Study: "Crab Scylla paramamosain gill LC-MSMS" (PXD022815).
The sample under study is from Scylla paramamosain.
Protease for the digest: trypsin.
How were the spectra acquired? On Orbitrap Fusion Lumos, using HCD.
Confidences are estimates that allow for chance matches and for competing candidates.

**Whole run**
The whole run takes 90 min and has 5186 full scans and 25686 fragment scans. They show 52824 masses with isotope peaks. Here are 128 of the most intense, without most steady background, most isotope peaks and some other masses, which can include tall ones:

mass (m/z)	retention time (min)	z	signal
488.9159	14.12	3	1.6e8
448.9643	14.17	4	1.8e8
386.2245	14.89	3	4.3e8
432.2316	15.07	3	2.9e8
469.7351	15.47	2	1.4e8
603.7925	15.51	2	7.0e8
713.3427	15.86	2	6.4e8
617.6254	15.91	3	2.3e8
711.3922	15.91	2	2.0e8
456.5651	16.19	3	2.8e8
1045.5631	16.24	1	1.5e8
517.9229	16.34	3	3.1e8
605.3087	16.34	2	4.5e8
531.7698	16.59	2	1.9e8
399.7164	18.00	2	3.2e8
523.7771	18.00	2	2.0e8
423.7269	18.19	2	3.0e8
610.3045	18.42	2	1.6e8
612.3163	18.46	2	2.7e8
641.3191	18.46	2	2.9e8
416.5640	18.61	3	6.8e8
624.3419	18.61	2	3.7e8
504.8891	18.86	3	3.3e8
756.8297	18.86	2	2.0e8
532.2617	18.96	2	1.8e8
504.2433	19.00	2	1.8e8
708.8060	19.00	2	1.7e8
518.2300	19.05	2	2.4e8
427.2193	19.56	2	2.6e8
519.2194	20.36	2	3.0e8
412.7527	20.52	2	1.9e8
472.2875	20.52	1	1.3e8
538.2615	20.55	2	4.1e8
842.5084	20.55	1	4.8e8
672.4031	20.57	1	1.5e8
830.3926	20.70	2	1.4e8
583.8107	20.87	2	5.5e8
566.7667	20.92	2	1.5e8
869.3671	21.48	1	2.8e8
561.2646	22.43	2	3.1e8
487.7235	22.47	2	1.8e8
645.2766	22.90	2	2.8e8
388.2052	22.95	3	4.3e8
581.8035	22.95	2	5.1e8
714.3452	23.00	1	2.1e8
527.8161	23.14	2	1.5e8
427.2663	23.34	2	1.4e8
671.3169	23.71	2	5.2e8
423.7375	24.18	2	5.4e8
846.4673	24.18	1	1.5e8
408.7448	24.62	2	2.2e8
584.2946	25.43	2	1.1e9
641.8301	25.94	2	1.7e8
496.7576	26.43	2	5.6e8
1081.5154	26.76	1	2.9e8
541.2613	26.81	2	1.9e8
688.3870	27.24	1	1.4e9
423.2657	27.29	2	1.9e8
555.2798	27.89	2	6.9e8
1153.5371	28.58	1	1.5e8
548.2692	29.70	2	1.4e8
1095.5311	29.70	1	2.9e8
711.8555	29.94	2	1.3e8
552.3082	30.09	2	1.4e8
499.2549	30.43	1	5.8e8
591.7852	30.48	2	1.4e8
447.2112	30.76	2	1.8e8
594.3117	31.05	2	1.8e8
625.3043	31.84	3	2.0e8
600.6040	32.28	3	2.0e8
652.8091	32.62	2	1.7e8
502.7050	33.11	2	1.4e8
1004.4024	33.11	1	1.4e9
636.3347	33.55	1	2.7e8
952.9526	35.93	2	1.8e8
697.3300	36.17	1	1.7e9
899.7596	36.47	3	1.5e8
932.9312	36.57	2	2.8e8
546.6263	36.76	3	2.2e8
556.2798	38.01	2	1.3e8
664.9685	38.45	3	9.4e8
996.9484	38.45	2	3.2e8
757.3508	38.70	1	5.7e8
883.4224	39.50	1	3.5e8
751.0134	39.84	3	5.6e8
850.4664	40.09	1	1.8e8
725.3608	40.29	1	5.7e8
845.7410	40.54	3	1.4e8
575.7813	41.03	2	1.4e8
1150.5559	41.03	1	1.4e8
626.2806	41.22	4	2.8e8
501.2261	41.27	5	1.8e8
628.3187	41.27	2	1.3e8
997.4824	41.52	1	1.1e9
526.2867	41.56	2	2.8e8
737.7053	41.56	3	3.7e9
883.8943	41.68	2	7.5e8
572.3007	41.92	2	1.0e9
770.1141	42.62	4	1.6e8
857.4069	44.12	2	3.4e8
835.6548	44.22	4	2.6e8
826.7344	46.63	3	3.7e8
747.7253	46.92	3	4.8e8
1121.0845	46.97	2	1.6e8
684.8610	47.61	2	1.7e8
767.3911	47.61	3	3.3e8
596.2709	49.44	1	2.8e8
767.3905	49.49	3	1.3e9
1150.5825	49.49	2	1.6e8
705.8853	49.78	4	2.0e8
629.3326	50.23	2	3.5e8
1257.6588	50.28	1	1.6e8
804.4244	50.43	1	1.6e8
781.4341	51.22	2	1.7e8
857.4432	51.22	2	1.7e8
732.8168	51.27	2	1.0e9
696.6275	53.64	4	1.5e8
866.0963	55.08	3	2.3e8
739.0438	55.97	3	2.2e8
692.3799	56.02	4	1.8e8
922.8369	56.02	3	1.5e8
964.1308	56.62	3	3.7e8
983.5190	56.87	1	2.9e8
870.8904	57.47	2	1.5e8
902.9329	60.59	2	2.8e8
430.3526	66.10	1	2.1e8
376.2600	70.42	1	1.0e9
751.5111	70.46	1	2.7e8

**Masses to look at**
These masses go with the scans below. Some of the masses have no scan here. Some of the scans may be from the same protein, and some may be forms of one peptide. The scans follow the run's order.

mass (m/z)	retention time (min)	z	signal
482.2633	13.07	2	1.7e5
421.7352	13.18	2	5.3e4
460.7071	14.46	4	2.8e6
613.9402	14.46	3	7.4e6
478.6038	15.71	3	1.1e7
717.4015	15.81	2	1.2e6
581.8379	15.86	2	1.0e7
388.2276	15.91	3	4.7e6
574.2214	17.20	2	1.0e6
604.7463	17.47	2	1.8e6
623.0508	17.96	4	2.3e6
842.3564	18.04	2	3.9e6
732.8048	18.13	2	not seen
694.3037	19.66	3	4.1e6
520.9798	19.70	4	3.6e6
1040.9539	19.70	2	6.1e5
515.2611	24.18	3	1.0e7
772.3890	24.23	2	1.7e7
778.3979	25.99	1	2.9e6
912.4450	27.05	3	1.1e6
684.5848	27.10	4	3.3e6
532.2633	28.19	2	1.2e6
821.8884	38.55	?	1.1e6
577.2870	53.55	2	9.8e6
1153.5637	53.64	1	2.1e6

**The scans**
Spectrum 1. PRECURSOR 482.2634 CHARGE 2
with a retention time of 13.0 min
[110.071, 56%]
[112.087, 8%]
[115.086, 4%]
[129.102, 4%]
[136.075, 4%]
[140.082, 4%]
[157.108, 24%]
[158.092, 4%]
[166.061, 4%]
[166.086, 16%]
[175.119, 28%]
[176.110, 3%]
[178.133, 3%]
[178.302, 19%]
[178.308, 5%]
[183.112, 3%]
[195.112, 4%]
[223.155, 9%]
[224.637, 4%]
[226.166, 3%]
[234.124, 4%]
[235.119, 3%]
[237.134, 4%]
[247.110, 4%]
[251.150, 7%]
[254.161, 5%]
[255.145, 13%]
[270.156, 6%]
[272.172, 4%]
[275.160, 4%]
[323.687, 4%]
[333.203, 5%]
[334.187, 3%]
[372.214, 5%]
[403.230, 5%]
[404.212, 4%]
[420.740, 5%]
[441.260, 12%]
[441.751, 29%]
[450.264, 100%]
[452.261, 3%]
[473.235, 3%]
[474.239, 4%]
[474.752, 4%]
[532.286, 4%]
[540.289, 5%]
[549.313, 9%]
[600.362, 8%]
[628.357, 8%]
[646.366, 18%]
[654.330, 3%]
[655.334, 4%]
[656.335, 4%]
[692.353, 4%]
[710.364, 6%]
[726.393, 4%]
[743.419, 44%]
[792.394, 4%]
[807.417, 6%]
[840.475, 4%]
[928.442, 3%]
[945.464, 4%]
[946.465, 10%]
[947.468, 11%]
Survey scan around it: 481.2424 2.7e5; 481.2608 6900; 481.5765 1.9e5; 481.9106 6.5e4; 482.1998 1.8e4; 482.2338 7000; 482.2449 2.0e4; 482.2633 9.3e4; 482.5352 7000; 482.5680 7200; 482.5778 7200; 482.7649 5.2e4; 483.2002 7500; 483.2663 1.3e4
Possible identities: {"RPPPPM[+15.9949]PR": "99%"}
Peaks accounted for: 175.119 y1 +R, 272.172 y2 +P, 710.364 y6, 807.417 y7 +P, 404.212 y7++, 254.161 b2 +RP, 224.637 b4++ +PP, 692.353 b6 +PM[+15.9949], 157.108 y1-H2O, 158.092 y1-NH3, 255.145 y2-NH3, 452.261 y4-CH4SO, 549.313 y5-CH4SO, 646.366 y6-CH4SO, 743.419 y7-CH4SO, 372.214 y7-CH4SO++, 237.134 b2-NH3, 333.203 b3-H2O, 334.187 b3-NH3, 628.357 b6-CH4SO, 226.166 a2, 450.264 parent-CH4SO++, 112.087 imm(R-NH3)

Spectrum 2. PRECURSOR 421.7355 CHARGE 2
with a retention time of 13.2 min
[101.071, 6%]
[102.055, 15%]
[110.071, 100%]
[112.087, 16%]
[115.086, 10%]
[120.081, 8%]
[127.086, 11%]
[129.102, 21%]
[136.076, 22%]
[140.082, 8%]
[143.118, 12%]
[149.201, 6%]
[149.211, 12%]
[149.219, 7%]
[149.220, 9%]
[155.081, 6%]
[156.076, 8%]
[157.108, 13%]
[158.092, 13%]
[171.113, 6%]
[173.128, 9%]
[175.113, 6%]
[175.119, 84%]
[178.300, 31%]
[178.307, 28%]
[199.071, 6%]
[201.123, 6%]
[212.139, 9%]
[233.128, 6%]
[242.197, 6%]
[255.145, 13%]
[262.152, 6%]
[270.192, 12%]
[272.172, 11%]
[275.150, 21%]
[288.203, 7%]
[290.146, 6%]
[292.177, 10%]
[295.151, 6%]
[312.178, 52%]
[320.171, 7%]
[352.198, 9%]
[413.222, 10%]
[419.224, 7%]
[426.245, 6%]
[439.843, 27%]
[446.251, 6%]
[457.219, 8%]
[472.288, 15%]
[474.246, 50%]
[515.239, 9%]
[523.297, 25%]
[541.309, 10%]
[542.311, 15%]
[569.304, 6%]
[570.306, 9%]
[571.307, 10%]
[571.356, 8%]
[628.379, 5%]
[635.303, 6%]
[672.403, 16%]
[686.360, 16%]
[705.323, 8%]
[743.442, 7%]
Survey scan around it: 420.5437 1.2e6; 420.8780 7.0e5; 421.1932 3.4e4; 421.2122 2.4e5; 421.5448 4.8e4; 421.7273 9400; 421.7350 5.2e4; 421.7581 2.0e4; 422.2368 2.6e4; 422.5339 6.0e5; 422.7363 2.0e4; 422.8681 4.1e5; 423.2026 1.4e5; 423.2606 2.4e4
Possible identities: {"RYPGPPR": "99%"}
Peaks accounted for: 175.119 y1 +R, 272.172 y2 +P, 426.245 y4 +GP, 523.297 y5 +P, 262.152 y5++, 686.360 y6 +Y, 320.171 b2 +RY, 474.246 b4 +PG, 157.108 y1-H2O, 158.092 y1-NH3, 255.145 y2-NH3, 352.198 y3-NH3, 457.219 b4-NH3, 292.177 a2, 446.251 a4, 413.222 parent-NH3++, 112.087 imm(R-NH3), 136.076 imm(Y)

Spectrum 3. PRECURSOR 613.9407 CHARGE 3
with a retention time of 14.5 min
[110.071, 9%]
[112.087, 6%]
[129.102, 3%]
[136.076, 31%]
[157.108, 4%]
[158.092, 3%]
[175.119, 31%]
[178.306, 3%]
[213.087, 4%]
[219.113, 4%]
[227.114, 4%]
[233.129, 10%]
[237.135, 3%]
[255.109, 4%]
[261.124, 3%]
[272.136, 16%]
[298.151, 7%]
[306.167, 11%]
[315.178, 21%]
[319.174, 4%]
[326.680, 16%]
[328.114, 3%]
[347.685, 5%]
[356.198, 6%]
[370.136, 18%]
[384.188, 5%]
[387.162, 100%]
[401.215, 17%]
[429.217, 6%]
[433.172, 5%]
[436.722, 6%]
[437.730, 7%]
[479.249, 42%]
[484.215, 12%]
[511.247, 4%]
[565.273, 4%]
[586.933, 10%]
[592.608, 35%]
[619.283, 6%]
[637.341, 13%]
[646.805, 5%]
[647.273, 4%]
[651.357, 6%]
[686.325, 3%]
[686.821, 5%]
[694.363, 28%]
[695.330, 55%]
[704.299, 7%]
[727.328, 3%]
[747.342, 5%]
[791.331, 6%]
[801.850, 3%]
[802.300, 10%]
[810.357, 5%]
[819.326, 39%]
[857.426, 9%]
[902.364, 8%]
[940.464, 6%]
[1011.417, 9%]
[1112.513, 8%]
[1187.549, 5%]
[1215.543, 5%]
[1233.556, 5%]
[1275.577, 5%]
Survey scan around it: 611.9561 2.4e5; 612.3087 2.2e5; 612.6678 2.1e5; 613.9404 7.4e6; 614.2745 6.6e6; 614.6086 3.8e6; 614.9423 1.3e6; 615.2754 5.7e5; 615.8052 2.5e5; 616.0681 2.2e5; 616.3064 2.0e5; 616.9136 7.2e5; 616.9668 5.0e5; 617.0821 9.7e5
Possible identities: {"RDDPYGDM[+15.9949]YGPRPER": "99%"}
Peaks accounted for: 175.119 y1 +R, 401.215 y3 +PE, 356.198 y6++ +GPR, 437.730 y7++ +Y, 511.247 y8++ +M[+15.9949], 727.328 y12++, 272.136 b2 +RD, 387.162 b3 +D, 484.215 b4 +P, 647.273 b5 +Y, 704.299 b6 +G, 819.326 b7 +D, 157.108 y1-H2O, 158.092 y1-NH3, 384.188 y3-NH3, 637.341 y5-NH3, 319.174 y5-NH3++, 694.363 y6-NH3, 347.685 y6-NH3++, 857.426 y7-NH3, 429.217 y7-NH3++, 479.249 y8-CH4SO++, 695.330 y12-CH4SO++, 255.109 b2-NH3, 370.136 b3-NH3, 802.300 b7-NH3, 902.364 b8-CH4SO, 619.283 a5, 791.331 a7, 592.608 parent-CH4SO+++, 213.087 internal DP, 233.129 internal PY-CO, 261.124 internal PY, 328.114 internal DDP, 433.172 internal DPYG, 112.087 imm(R-NH3), 136.076 imm(Y)

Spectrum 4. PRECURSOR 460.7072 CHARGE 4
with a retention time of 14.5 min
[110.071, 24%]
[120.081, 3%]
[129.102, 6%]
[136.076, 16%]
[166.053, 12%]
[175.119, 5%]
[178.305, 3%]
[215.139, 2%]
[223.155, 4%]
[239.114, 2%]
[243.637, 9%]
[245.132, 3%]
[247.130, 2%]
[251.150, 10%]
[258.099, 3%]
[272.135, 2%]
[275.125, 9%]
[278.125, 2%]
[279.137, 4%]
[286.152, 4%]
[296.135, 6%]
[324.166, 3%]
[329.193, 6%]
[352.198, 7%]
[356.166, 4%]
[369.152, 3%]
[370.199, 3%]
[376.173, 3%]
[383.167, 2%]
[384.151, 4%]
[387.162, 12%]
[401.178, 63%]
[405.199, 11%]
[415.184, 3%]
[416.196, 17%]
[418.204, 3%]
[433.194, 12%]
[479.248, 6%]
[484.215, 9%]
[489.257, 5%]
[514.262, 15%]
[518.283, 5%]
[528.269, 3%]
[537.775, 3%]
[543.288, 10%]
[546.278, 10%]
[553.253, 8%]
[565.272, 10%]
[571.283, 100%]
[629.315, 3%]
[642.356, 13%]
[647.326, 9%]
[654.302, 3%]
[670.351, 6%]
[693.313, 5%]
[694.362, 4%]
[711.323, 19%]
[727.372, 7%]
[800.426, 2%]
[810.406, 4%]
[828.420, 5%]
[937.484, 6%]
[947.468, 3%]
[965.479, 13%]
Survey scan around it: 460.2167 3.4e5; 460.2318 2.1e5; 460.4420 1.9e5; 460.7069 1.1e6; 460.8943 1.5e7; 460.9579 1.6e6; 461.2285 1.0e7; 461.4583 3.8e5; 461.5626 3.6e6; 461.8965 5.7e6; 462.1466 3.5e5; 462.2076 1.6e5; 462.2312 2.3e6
Same neutral mass as scan 3, in a different charge state and at about the same time. Recurring here: scan 3's b2, b3, b4 and y1.
Possible identities: {"RDDPYGDM[+15.9949]YGPRPER": "90%"}
Peaks accounted for: 175.119 y1 +R, 272.135 b2 +RD, 387.162 b3 +D, 484.215 b4 +P, 286.152 y2-H2O, 694.362 y6-NH3, 369.152 b3-H2O, 136.076 imm(Y)

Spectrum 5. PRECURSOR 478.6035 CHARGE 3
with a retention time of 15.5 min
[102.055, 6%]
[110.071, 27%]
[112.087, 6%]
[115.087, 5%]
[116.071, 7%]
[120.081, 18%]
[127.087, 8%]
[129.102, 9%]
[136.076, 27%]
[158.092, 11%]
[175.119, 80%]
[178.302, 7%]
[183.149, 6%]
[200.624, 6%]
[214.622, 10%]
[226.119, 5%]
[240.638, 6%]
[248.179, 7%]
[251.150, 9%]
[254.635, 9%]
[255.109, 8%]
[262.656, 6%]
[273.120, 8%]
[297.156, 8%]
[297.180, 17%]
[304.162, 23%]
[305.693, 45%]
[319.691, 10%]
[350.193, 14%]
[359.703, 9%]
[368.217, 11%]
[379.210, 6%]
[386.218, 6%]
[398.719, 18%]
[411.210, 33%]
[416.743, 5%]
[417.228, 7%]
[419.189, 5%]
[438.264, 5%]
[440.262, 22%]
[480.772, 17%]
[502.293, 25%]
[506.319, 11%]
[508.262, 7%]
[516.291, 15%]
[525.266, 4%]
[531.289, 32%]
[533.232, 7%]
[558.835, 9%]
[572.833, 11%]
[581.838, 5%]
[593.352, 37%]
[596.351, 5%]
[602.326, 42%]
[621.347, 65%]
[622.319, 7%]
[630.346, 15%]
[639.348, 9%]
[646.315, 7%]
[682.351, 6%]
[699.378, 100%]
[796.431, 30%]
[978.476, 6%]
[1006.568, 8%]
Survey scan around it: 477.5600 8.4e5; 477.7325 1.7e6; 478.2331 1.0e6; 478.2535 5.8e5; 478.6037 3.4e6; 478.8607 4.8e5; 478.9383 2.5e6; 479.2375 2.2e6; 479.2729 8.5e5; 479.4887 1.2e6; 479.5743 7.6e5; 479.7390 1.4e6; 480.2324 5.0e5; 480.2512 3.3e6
Possible identities: {"DRRPLPPAGALDR": "99%"}
Peaks accounted for: 175.119 y1 +R, 531.289 y5, 602.326 y6 +A, 699.378 y7 +P, 350.193 y7++, 796.431 y8 +P, 398.719 y8++, 1006.568 y10 +PL, 581.838 y11++ +R, 440.262 y12+++ +R, 214.622 b3++ +DRR, 319.691 b5++ +PL, 368.217 b6++ +P, 416.743 b7++ +P, 480.772 b9++ +AG, 516.291 b10++ +A, 572.833 b11++ +L, 630.346 b12++ +D, 158.092 y1-NH3, 273.120 y2-NH3, 682.351 y7-NH3, 255.109 b2-NH3, 411.210 b3-NH3, 508.262 b4-NH3, 254.635 b4-NH3++, 621.347 b5-NH3, 359.703 b6-NH3++, 226.119 internal PAG, 297.156 internal PAGA, 525.266 internal PAGALD, 112.087 imm(R-NH3)

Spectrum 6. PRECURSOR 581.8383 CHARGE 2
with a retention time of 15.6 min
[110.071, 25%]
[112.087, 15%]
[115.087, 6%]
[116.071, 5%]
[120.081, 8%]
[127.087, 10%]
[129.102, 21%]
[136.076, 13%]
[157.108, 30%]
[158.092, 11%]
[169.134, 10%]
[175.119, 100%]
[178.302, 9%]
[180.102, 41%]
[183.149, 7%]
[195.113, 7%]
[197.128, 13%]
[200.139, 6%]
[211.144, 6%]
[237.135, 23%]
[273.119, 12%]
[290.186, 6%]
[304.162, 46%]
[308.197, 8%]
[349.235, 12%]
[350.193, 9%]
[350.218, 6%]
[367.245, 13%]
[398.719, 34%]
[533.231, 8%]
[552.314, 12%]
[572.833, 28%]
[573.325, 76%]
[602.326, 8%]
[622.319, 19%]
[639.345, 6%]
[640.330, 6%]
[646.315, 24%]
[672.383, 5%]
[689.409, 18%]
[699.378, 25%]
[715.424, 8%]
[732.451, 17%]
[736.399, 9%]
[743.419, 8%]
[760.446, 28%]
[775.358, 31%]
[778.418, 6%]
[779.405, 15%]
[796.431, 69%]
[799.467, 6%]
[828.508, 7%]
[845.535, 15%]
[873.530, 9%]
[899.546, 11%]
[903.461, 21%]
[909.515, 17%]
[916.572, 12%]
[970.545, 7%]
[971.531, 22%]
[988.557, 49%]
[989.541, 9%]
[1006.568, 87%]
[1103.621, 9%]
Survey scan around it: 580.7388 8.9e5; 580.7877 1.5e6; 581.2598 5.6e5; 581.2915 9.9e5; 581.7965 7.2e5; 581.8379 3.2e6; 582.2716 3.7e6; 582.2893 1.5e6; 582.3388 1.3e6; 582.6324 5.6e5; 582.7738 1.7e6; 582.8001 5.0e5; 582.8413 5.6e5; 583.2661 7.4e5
Relative to scan 5, this peptide measures about 271.13 Da lighter. Recurring here: that scan's y1, y6, y7, y7++, y8, y8++ and y10.
Possible identities: {"RPLPPAGALDR": "99%"}
Peaks accounted for: 175.119 y1 +R, 602.326 y6, 699.378 y7 +P, 350.193 y7++, 796.431 y8 +P, 398.719 y8++, 909.515 y9 +L, 1006.568 y10 +P, 367.245 b3 +RPL, 689.409 b7, 760.446 b8 +A, 873.530 b9 +L, 988.557 b10 +D, 157.108 y1-H2O, 158.092 y1-NH3, 273.119 y2-NH3, 778.418 y8-H2O, 779.405 y8-NH3, 989.541 y10-NH3, 237.135 b2-NH3, 349.235 b3-H2O, 350.218 b3-NH3, 672.383 b7-NH3, 743.419 b8-NH3, 970.545 b10-H2O, 971.531 b10-NH3, 732.451 a8, 845.535 a9, 572.833 parent-H2O++, 573.325 parent-NH3++, 183.149 internal PL-CO, 195.113 internal PP, 211.144 internal PL, 308.197 internal PLP, 112.087 imm(R-NH3)

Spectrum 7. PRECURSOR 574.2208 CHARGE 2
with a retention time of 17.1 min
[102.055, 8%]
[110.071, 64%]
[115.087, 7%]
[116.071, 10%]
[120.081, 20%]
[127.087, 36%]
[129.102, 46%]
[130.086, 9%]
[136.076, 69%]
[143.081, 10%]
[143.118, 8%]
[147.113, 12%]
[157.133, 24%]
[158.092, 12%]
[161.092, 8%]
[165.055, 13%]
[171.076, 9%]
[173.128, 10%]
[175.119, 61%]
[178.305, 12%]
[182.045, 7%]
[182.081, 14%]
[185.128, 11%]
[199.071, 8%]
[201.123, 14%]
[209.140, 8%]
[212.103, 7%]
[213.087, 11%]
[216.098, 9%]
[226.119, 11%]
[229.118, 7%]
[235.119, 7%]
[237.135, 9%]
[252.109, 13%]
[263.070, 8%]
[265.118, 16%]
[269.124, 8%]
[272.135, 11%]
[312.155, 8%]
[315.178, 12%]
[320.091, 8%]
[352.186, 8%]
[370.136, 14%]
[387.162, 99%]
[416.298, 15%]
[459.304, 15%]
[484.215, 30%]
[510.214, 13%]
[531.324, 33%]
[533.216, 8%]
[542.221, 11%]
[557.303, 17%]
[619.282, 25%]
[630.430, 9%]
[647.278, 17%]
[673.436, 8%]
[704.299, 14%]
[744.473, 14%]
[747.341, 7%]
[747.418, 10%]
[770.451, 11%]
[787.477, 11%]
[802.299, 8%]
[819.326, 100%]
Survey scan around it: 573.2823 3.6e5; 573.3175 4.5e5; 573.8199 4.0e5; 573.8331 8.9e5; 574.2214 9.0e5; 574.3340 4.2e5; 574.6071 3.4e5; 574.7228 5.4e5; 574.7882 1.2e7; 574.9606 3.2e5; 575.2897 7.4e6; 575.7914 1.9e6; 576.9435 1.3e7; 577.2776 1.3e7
Compared with scan 4, the neutral mass is about 692.37 Da lighter. The peaks in common include scan 4's b2, b3 and b4.
Possible identities: {"RDDPYGDM[+15.9949]Y": "99%"}
Peaks accounted for: 182.081 y1 +Y, 272.135 b2 +RD, 387.162 b3 +D, 484.215 b4 +P, 647.278 b5 +Y, 704.299 b6 +G, 819.326 b7 +D, 265.118 y2-CH4SO, 370.136 b3-NH3, 802.299 b7-NH3, 619.282 a5, 542.221 parent-CH4SO++, 320.091 internal GDM[+15.9949], 136.076 imm(Y)

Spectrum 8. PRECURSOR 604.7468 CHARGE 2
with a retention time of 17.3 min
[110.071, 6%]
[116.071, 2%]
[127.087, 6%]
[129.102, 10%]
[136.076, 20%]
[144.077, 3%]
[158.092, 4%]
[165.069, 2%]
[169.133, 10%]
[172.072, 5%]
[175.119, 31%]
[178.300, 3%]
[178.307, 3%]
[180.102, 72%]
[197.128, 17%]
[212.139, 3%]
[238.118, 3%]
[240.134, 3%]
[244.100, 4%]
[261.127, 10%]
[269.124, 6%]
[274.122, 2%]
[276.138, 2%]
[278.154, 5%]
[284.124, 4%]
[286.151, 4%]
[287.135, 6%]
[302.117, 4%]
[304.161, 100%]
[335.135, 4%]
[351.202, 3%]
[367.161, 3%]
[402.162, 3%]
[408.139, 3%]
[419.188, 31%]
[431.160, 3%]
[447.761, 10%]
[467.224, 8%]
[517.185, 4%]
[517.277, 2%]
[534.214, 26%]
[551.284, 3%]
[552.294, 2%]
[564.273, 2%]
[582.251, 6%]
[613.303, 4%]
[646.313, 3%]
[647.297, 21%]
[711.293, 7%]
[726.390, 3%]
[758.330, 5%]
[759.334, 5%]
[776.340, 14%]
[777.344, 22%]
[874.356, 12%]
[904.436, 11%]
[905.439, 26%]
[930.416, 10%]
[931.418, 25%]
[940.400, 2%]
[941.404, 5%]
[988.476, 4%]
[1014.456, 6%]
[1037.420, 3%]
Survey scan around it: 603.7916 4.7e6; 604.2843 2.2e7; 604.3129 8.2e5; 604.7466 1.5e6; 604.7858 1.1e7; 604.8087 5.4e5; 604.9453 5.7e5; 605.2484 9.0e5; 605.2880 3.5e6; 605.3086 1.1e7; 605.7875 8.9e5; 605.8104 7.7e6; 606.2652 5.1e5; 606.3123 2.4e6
Possible identities: {"NGYYEDYER": "99%"}
Peaks accounted for: 175.119 y1 +R, 304.161 y2 +E, 467.224 y3 +Y, 582.251 y4 +D, 711.293 y5 +E, 874.356 y6 +Y, 1037.420 y7 +Y, 172.072 b2 +NG, 335.135 b3 +Y, 158.092 y1-NH3, 286.151 y2-H2O, 287.135 y2-NH3, 144.077 a2, 408.139 internal YED, 136.076 imm(Y)

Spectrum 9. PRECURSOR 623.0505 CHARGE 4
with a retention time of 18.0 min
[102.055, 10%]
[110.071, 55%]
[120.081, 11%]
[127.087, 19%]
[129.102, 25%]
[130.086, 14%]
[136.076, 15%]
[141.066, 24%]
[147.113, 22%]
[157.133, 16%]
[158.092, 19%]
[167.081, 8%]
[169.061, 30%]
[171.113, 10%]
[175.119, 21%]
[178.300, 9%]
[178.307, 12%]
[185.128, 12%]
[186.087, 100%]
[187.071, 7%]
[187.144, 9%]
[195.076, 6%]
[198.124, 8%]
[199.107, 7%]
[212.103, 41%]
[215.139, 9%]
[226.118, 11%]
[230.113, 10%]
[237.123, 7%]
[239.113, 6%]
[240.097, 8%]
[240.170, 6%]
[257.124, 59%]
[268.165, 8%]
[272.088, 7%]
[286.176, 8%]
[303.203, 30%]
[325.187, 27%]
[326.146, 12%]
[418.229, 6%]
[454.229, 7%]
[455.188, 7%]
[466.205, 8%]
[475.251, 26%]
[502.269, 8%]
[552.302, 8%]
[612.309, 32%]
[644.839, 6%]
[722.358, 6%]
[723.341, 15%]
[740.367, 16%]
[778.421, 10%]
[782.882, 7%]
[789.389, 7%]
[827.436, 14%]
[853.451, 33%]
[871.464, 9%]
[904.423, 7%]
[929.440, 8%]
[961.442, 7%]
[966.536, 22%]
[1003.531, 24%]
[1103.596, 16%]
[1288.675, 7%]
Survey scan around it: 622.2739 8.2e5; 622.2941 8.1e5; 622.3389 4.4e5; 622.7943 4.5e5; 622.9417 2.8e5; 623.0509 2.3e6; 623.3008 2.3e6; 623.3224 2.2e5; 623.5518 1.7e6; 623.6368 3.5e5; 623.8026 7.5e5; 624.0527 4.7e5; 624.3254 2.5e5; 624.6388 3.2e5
Possible identities: {"ANALTPNNEEM[+15.9949]GQHLIQHGDGVK": "99%"}
Peaks accounted for: 147.113 y1 +K, 303.203 y3 +GV, 418.229 y4 +D, 475.251 y5 +G, 612.309 y6 +H, 740.367 y7 +Q, 853.451 y8 +I, 966.536 y9 +L, 1103.596 y10 +H, 552.302 y10++, 1288.675 y12 +GQ, 644.839 y12++, 782.882 y14++ +EM[+15.9949], 904.423 y16++ +NE, 961.442 y17++ +N, 186.087 b2 +AN, 257.124 b3 +A, 129.102 y1-H2O, 130.086 y1-NH3, 286.176 y3-NH3, 722.358 y7-H2O, 723.341 y7-NH3, 929.440 y17-CH4SO++, 169.061 b2-NH3, 239.113 b3-H2O, 240.097 b3-NH3, 454.229 b5-NH3, 158.092 a2, 157.133 internal AL-CO, 171.113 internal TP-CO, 185.128 internal AL, 187.144 internal LT-CO, 199.107 internal TP, 212.103 internal PN, 215.139 internal LT, 326.146 internal PNN, 455.188 internal PNNE, 102.055 imm(E), 110.071 imm(H)

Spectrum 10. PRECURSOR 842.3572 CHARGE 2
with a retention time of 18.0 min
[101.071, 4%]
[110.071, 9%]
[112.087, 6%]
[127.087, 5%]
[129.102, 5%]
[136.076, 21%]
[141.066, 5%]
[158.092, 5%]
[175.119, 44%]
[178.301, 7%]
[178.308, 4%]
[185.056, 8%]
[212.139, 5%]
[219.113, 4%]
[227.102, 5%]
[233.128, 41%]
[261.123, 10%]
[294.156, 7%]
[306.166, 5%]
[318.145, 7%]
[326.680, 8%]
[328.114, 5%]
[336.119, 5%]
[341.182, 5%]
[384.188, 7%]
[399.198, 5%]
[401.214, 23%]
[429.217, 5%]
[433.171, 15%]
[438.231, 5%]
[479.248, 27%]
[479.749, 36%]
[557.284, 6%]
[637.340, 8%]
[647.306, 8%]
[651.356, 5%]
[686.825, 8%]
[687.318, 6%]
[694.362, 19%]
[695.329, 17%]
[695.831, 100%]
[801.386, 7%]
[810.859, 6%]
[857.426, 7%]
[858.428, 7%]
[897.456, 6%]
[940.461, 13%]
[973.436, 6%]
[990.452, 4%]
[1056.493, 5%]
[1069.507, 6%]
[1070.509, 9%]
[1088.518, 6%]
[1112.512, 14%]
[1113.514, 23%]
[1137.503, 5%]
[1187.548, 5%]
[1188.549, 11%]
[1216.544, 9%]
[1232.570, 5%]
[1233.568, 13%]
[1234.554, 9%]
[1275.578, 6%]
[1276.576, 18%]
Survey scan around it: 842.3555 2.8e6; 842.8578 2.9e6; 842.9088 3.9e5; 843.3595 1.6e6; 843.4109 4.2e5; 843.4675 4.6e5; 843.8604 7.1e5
Compared with scan 3, this peptide measures about 156.10 Da lighter. Recurring here: that scan's y1 and y3. Shifted by that mass: scan 3's b4 to 328.114 (b3 here).
Possible identities: {"DDPYGDM[+15.9949]YGPRPER": "60%"}
Peaks accounted for: 175.119 y1 +R, 401.214 y3 +PE, 328.114 b3 +DDP, 158.092 y1-NH3, 384.188 y3-NH3, 637.340 y5-NH3, 694.362 y6-NH3, 857.426 y7-NH3, 429.217 y7-NH3++, 112.087 imm(R-NH3), 136.076 imm(Y), 858.428 y7-NH3 13C

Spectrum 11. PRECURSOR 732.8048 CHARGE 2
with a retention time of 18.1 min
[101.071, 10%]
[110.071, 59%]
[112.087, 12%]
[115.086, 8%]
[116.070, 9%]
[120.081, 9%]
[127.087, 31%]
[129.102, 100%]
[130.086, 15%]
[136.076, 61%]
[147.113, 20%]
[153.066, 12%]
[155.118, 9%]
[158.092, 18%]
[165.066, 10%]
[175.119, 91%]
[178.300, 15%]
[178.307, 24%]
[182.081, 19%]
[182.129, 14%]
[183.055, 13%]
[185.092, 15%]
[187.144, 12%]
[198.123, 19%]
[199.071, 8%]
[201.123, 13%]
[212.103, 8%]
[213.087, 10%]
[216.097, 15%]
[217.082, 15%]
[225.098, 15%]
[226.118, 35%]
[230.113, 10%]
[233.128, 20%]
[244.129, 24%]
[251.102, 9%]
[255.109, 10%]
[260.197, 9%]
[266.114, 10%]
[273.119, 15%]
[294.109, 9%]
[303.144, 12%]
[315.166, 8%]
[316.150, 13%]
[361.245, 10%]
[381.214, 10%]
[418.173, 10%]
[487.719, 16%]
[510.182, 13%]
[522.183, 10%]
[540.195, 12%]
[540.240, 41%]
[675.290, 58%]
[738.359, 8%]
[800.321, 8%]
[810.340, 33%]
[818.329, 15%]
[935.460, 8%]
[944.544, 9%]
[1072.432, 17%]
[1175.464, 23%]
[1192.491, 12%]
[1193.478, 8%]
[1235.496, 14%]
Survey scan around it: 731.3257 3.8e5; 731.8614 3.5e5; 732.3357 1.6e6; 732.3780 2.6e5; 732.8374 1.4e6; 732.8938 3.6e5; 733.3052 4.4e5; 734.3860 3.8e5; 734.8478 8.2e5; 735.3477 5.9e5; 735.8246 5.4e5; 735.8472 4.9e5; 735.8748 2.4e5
Possible identities: {"DPYDRYDSYDR": "99%"}
Peaks accounted for: 175.119 y1 +R, 540.240 y4 +SYD, 818.329 y6 +YD, 487.719 y7++ +R, 675.290 y10++ +PYD, 213.087 b2 +DP, 810.340 b6, 1175.464 b9 +DSY, 158.092 y1-NH3, 273.119 y2-NH3, 800.321 y6-H2O, 1072.432 y8-NH3, 1235.496 y9-NH3, 185.092 a2, 112.087 imm(R-NH3), 136.076 imm(Y)

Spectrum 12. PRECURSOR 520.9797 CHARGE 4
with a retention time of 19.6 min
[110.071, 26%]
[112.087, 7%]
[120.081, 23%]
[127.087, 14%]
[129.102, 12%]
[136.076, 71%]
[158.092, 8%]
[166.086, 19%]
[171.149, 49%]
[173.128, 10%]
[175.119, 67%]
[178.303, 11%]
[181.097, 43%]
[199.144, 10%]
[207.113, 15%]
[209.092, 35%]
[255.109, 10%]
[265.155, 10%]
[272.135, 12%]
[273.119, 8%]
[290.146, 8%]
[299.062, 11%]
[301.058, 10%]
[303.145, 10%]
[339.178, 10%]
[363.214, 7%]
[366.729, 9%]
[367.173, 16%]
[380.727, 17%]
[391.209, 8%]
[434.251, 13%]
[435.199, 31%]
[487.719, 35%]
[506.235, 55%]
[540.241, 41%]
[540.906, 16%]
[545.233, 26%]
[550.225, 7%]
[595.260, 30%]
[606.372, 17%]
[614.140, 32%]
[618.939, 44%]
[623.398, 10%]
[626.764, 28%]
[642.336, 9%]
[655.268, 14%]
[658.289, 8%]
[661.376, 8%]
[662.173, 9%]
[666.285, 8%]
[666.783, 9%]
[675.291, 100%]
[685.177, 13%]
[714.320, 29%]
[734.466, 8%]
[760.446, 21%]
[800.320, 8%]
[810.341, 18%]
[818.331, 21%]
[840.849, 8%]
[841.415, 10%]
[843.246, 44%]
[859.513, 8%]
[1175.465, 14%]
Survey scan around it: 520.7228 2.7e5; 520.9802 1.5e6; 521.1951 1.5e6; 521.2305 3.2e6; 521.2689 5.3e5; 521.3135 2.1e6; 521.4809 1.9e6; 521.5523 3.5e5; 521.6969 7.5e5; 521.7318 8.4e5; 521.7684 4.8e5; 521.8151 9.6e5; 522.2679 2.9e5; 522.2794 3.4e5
Against scan 11, the neutral mass is about 616.29 Da heavier. Shared peaks include scan 11's y1, y4, y6, y7++ and y10++.
Possible identities: {"EPAYRDPYDRYDSYDR": "99%"}
Peaks accounted for: 175.119 y1 +R, 290.146 y2 +D, 540.241 y4 +SY, 655.268 y5 +D, 818.331 y6 +Y, 487.719 y7++ +R, 545.233 y8++ +D, 626.764 y9++ +Y, 675.291 y10++ +P, 540.906 y12+++ +RD, 595.260 y13+++ +Y, 618.939 y14+++ +A, 158.092 y1-NH3, 272.135 y2-H2O, 273.119 y2-NH3, 435.199 y3-H2O, 800.320 y6-H2O, 666.285 y10-H2O++, 666.783 y10-NH3++, 209.092 b2-H2O, 714.320 b6-H2O, 391.209 internal AYR, 506.235 internal AYRD, 550.225 internal DRYD, 810.341 internal PYDRYD, 112.087 imm(R-NH3), 136.076 imm(Y)

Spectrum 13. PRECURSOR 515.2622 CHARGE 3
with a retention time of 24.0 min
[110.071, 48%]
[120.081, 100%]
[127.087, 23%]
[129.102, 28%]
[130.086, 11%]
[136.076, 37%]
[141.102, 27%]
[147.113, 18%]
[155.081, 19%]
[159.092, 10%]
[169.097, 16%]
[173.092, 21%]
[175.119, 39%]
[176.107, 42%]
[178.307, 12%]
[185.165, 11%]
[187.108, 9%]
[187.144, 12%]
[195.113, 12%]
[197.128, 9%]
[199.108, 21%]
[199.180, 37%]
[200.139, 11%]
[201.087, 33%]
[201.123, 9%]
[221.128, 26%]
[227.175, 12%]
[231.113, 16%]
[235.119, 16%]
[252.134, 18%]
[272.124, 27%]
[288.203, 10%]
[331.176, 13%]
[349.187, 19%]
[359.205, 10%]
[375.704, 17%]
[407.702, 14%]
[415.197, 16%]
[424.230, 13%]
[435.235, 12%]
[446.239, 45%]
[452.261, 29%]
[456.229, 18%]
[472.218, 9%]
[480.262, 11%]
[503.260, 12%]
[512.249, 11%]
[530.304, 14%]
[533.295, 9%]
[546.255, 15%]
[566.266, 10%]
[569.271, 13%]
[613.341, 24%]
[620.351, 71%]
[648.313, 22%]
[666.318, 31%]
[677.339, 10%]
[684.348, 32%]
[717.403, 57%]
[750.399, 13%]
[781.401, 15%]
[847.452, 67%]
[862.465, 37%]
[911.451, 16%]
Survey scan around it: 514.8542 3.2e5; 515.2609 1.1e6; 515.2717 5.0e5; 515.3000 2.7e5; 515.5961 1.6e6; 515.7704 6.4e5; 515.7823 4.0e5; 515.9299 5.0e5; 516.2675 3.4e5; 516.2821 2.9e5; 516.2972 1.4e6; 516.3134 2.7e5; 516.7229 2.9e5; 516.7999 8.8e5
Possible identities: {"YGPPPPGPPPAPPM[+15.9949]R": "85%"}
Peaks accounted for: 175.119 y1 +R, 684.348 y6, 781.401 y7 +P, 415.197 b4, 512.249 b5 +P, 666.318 b7 +PG, 452.261 y4-CH4SO, 620.351 y6-CH4SO, 717.403 y7-CH4SO, 648.313 b7-H2O, 136.076 imm(Y)

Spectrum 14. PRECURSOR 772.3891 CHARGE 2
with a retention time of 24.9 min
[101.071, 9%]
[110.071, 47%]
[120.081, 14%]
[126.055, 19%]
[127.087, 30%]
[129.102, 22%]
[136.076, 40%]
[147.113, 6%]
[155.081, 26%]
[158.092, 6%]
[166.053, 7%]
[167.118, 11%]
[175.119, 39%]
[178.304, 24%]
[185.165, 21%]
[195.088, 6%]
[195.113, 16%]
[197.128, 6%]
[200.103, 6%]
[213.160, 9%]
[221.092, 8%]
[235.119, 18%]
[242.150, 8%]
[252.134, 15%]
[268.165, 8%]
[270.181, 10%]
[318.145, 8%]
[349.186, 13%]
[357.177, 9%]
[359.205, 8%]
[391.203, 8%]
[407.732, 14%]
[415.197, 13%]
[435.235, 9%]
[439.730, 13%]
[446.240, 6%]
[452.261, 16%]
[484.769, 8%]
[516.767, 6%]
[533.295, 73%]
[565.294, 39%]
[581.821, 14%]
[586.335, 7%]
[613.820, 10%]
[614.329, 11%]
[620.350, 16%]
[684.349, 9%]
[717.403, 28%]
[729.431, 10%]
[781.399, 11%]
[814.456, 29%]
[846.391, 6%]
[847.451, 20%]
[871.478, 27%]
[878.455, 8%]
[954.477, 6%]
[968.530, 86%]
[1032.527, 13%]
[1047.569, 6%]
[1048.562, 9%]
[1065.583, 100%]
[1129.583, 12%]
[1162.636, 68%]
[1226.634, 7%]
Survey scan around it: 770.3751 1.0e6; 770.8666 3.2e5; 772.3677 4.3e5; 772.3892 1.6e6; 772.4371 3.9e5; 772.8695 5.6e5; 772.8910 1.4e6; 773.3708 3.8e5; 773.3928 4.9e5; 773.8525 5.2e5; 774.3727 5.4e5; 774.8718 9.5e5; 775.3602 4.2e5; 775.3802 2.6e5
Same neutral mass as scan 13, in a different charge state. Recurring here: that scan's b4, y1, y6 and y7.
Possible identities: {"YGPPPPGPPPAPPM[+15.9949]R": "99%"}
Peaks accounted for: 175.119 y1 +R, 684.349 y6, 781.399 y7 +P, 391.203 y7++, 878.455 y8 +P, 439.730 y8++, 1032.527 y10 +PG, 516.767 y10++, 1129.583 y11 +P, 565.294 y11++, 1226.634 y12 +P, 613.820 y12++, 221.092 b2 +YG, 318.145 b3 +P, 415.197 b4 +P, 158.092 y1-NH3, 452.261 y4-CH4SO, 620.350 y6-CH4SO, 717.403 y7-CH4SO, 359.205 y7-CH4SO++, 814.456 y8-CH4SO, 407.732 y8-CH4SO++, 871.478 y9-CH4SO, 968.530 y10-CH4SO, 484.769 y10-CH4SO++, 1065.583 y11-CH4SO, 533.295 y11-CH4SO++, 1162.636 y12-CH4SO, 581.821 y12-CH4SO++, 252.134 internal GPP, 349.186 internal GPPP, 446.240 internal PPPPG, 136.076 imm(Y)

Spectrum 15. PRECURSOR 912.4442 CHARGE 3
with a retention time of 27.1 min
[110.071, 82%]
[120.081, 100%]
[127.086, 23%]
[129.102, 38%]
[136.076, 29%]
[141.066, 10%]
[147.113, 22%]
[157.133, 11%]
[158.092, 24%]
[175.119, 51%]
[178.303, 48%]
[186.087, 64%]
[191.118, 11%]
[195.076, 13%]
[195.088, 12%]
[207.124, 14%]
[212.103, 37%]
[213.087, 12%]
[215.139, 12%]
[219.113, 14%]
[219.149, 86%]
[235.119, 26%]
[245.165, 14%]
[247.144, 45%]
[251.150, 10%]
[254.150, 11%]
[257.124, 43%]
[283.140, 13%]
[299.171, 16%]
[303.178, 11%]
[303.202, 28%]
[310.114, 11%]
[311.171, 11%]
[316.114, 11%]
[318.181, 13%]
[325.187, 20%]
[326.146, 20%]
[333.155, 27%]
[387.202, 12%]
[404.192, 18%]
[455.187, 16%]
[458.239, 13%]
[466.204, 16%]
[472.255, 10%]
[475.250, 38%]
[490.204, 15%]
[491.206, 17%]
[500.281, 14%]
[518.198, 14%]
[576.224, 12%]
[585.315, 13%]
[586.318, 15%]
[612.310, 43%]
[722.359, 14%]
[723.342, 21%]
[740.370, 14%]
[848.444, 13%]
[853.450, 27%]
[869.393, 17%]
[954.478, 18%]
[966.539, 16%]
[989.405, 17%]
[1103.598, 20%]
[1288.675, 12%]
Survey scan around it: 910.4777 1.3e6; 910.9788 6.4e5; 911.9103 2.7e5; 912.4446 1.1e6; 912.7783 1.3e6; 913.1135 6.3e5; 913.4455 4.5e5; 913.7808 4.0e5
Against scan 9, the neutral mass is about 246.14 Da heavier. Shared peaks include scan 9's y3, y5, y6, y7, y8, y9, y10 and y12.
Possible identities: {"VFANALTPNNEEM[+15.9949]GQHLIQHGDGVK": "90%"}
Peaks accounted for: 147.113 y1 +K, 303.202 y3 +GV, 475.250 y5 +GD, 612.310 y6 +H, 740.370 y7 +Q, 853.450 y8 +I, 966.539 y9 +L, 1103.598 y10 +H, 1288.675 y12 +GQ, 247.144 b2 +VF, 318.181 b3 +A, 129.102 y1-H2O, 722.359 y7-H2O, 723.342 y7-NH3, 219.149 a2, 257.124 internal ANA, 299.171 internal NAL, 310.114 internal HGD, 326.146 internal PNN, 333.155 internal FAN, 404.192 internal FANA, 455.187 internal PNNE, 110.071 imm(H), 120.081 imm(F)

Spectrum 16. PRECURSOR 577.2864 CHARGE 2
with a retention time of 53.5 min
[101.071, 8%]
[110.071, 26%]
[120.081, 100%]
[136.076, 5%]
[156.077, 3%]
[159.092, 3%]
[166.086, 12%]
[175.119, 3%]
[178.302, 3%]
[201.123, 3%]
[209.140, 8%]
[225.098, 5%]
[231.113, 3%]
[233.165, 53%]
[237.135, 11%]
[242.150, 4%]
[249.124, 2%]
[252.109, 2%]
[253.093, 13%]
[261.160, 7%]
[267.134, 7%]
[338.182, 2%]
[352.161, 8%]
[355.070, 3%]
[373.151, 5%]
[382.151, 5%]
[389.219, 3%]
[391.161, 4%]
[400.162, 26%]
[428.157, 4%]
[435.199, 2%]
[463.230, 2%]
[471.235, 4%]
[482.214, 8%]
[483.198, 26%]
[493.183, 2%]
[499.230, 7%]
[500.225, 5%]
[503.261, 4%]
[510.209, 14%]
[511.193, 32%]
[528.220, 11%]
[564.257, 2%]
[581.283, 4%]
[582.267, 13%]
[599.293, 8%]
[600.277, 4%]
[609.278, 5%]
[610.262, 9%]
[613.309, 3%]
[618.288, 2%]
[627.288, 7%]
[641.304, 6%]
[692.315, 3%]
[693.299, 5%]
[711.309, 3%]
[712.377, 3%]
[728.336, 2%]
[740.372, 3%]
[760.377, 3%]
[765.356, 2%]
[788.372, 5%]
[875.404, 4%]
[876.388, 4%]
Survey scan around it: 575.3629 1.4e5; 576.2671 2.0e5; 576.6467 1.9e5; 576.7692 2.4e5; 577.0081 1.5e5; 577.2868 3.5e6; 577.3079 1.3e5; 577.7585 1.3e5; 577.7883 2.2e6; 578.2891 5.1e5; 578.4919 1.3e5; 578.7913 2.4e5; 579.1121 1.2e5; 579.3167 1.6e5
Possible identities: {"FLQFDHVTF": "95%"}
Peaks accounted for: 166.086 y1 +F, 267.134 y2 +T, 503.261 y4 +HV, 618.288 y5 +D, 765.356 y6 +F, 261.160 b2 +FL, 389.219 b3 +Q, 788.372 b6 +FDH, 249.124 y2-H2O, 600.277 y5-H2O, 875.404 y7-H2O, 876.388 y7-NH3, 233.165 a2, 760.377 a6, 201.123 internal VT, 209.140 internal HV-CO, 225.098 internal DH-CO, 237.135 internal HV, 242.150 internal LQ, 253.093 internal DH, 338.182 internal HVT, 352.161 internal DHV, 391.161 internal QFD, 400.162 internal FDH, 499.230 internal FDHV, 528.220 internal QFDH, 101.071 imm(Q), 110.071 imm(H), 120.081 imm(F)

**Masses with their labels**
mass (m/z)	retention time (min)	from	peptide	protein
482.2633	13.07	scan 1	RPPPPM[+15.9949]PR	RRM domain-containing protein (A0AAW0TDX0)
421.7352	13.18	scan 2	RYPGPPR	RRM domain-containing protein (A0AAW0TDX0)
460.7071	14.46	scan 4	RDDPYGDM[+15.9949]YGPRPER	RRM domain-containing protein (A0AAW0TDX0)
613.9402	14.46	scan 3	RDDPYGDM[+15.9949]YGPRPER	RRM domain-containing protein (A0AAW0TDX0)
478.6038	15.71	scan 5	DRRPLPPAGALDR	RRM domain-containing protein (A0AAW0TDX0)
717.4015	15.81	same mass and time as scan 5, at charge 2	DRRPLPPAGALDR	RRM domain-containing protein (A0AAW0TDX0)
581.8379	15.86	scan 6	RPLPPAGALDR	RRM domain-containing protein (A0AAW0TDX0)
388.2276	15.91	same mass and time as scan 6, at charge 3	RPLPPAGALDR	RRM domain-containing protein (A0AAW0TDX0)
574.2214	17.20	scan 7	RDDPYGDM[+15.9949]Y	RRM domain-containing protein (A0AAW0TDX0)
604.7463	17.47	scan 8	NGYYEDYER	RRM domain-containing protein (A0AAW0TDX0)
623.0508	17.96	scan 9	ANALTPNNEEM[+15.9949]GQHLIQHGDGVK	4-hydroxyphenylpyruvate dioxygenase (A0AAW0TD98)
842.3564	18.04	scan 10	DDPYGDM[+15.9949]YGPRPER (uncertain)	RRM domain-containing protein (A0AAW0TDX0), if the peptide is right
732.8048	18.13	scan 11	DPYDRYDSYDR	RRM domain-containing protein (A0AAW0TDX0)
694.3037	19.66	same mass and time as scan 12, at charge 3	EPAYRDPYDRYDSYDR	RRM domain-containing protein (A0AAW0TDX0)
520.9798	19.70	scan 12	EPAYRDPYDRYDSYDR	RRM domain-containing protein (A0AAW0TDX0)
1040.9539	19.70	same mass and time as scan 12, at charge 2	EPAYRDPYDRYDSYDR	RRM domain-containing protein (A0AAW0TDX0)
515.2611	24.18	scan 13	YGPPPPGPPPAPPM[+15.9949]R	RRM domain-containing protein (A0AAW0TDX0)
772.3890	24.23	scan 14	YGPPPPGPPPAPPM[+15.9949]R	RRM domain-containing protein (A0AAW0TDX0)
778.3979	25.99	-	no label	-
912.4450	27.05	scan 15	VFANALTPNNEEM[+15.9949]GQHLIQHGDGVK	4-hydroxyphenylpyruvate dioxygenase (A0AAW0TD98)
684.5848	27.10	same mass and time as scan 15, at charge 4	VFANALTPNNEEM[+15.9949]GQHLIQHGDGVK	4-hydroxyphenylpyruvate dioxygenase (A0AAW0TD98)
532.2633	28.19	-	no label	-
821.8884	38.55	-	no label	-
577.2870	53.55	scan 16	FLQFDHVTF	4-hydroxyphenylpyruvate dioxygenase (A0AAW0TD98)
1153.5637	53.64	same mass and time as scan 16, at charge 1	FLQFDHVTF	4-hydroxyphenylpyruvate dioxygenase (A0AAW0TD98)

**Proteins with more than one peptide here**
- Scans 1, 2, 3, 4, 5, 6, 7, 8, 11, 12, 13 and 14: 10 peptides of RRM domain-containing protein (O3P69_016372, A0AAW0TDX0). These scans cover residues 132-155, 157-193, 219-233 and 258-264 of its 271 residues. Scan 10 may belong here too.
- Scans 9, 15 and 16: 3 peptides of 4-hydroxyphenylpyruvate dioxygenase (O3P69_012295, A0AAW0TD98). These scans cover residues 16-24 and 70-94 of its 382 residues.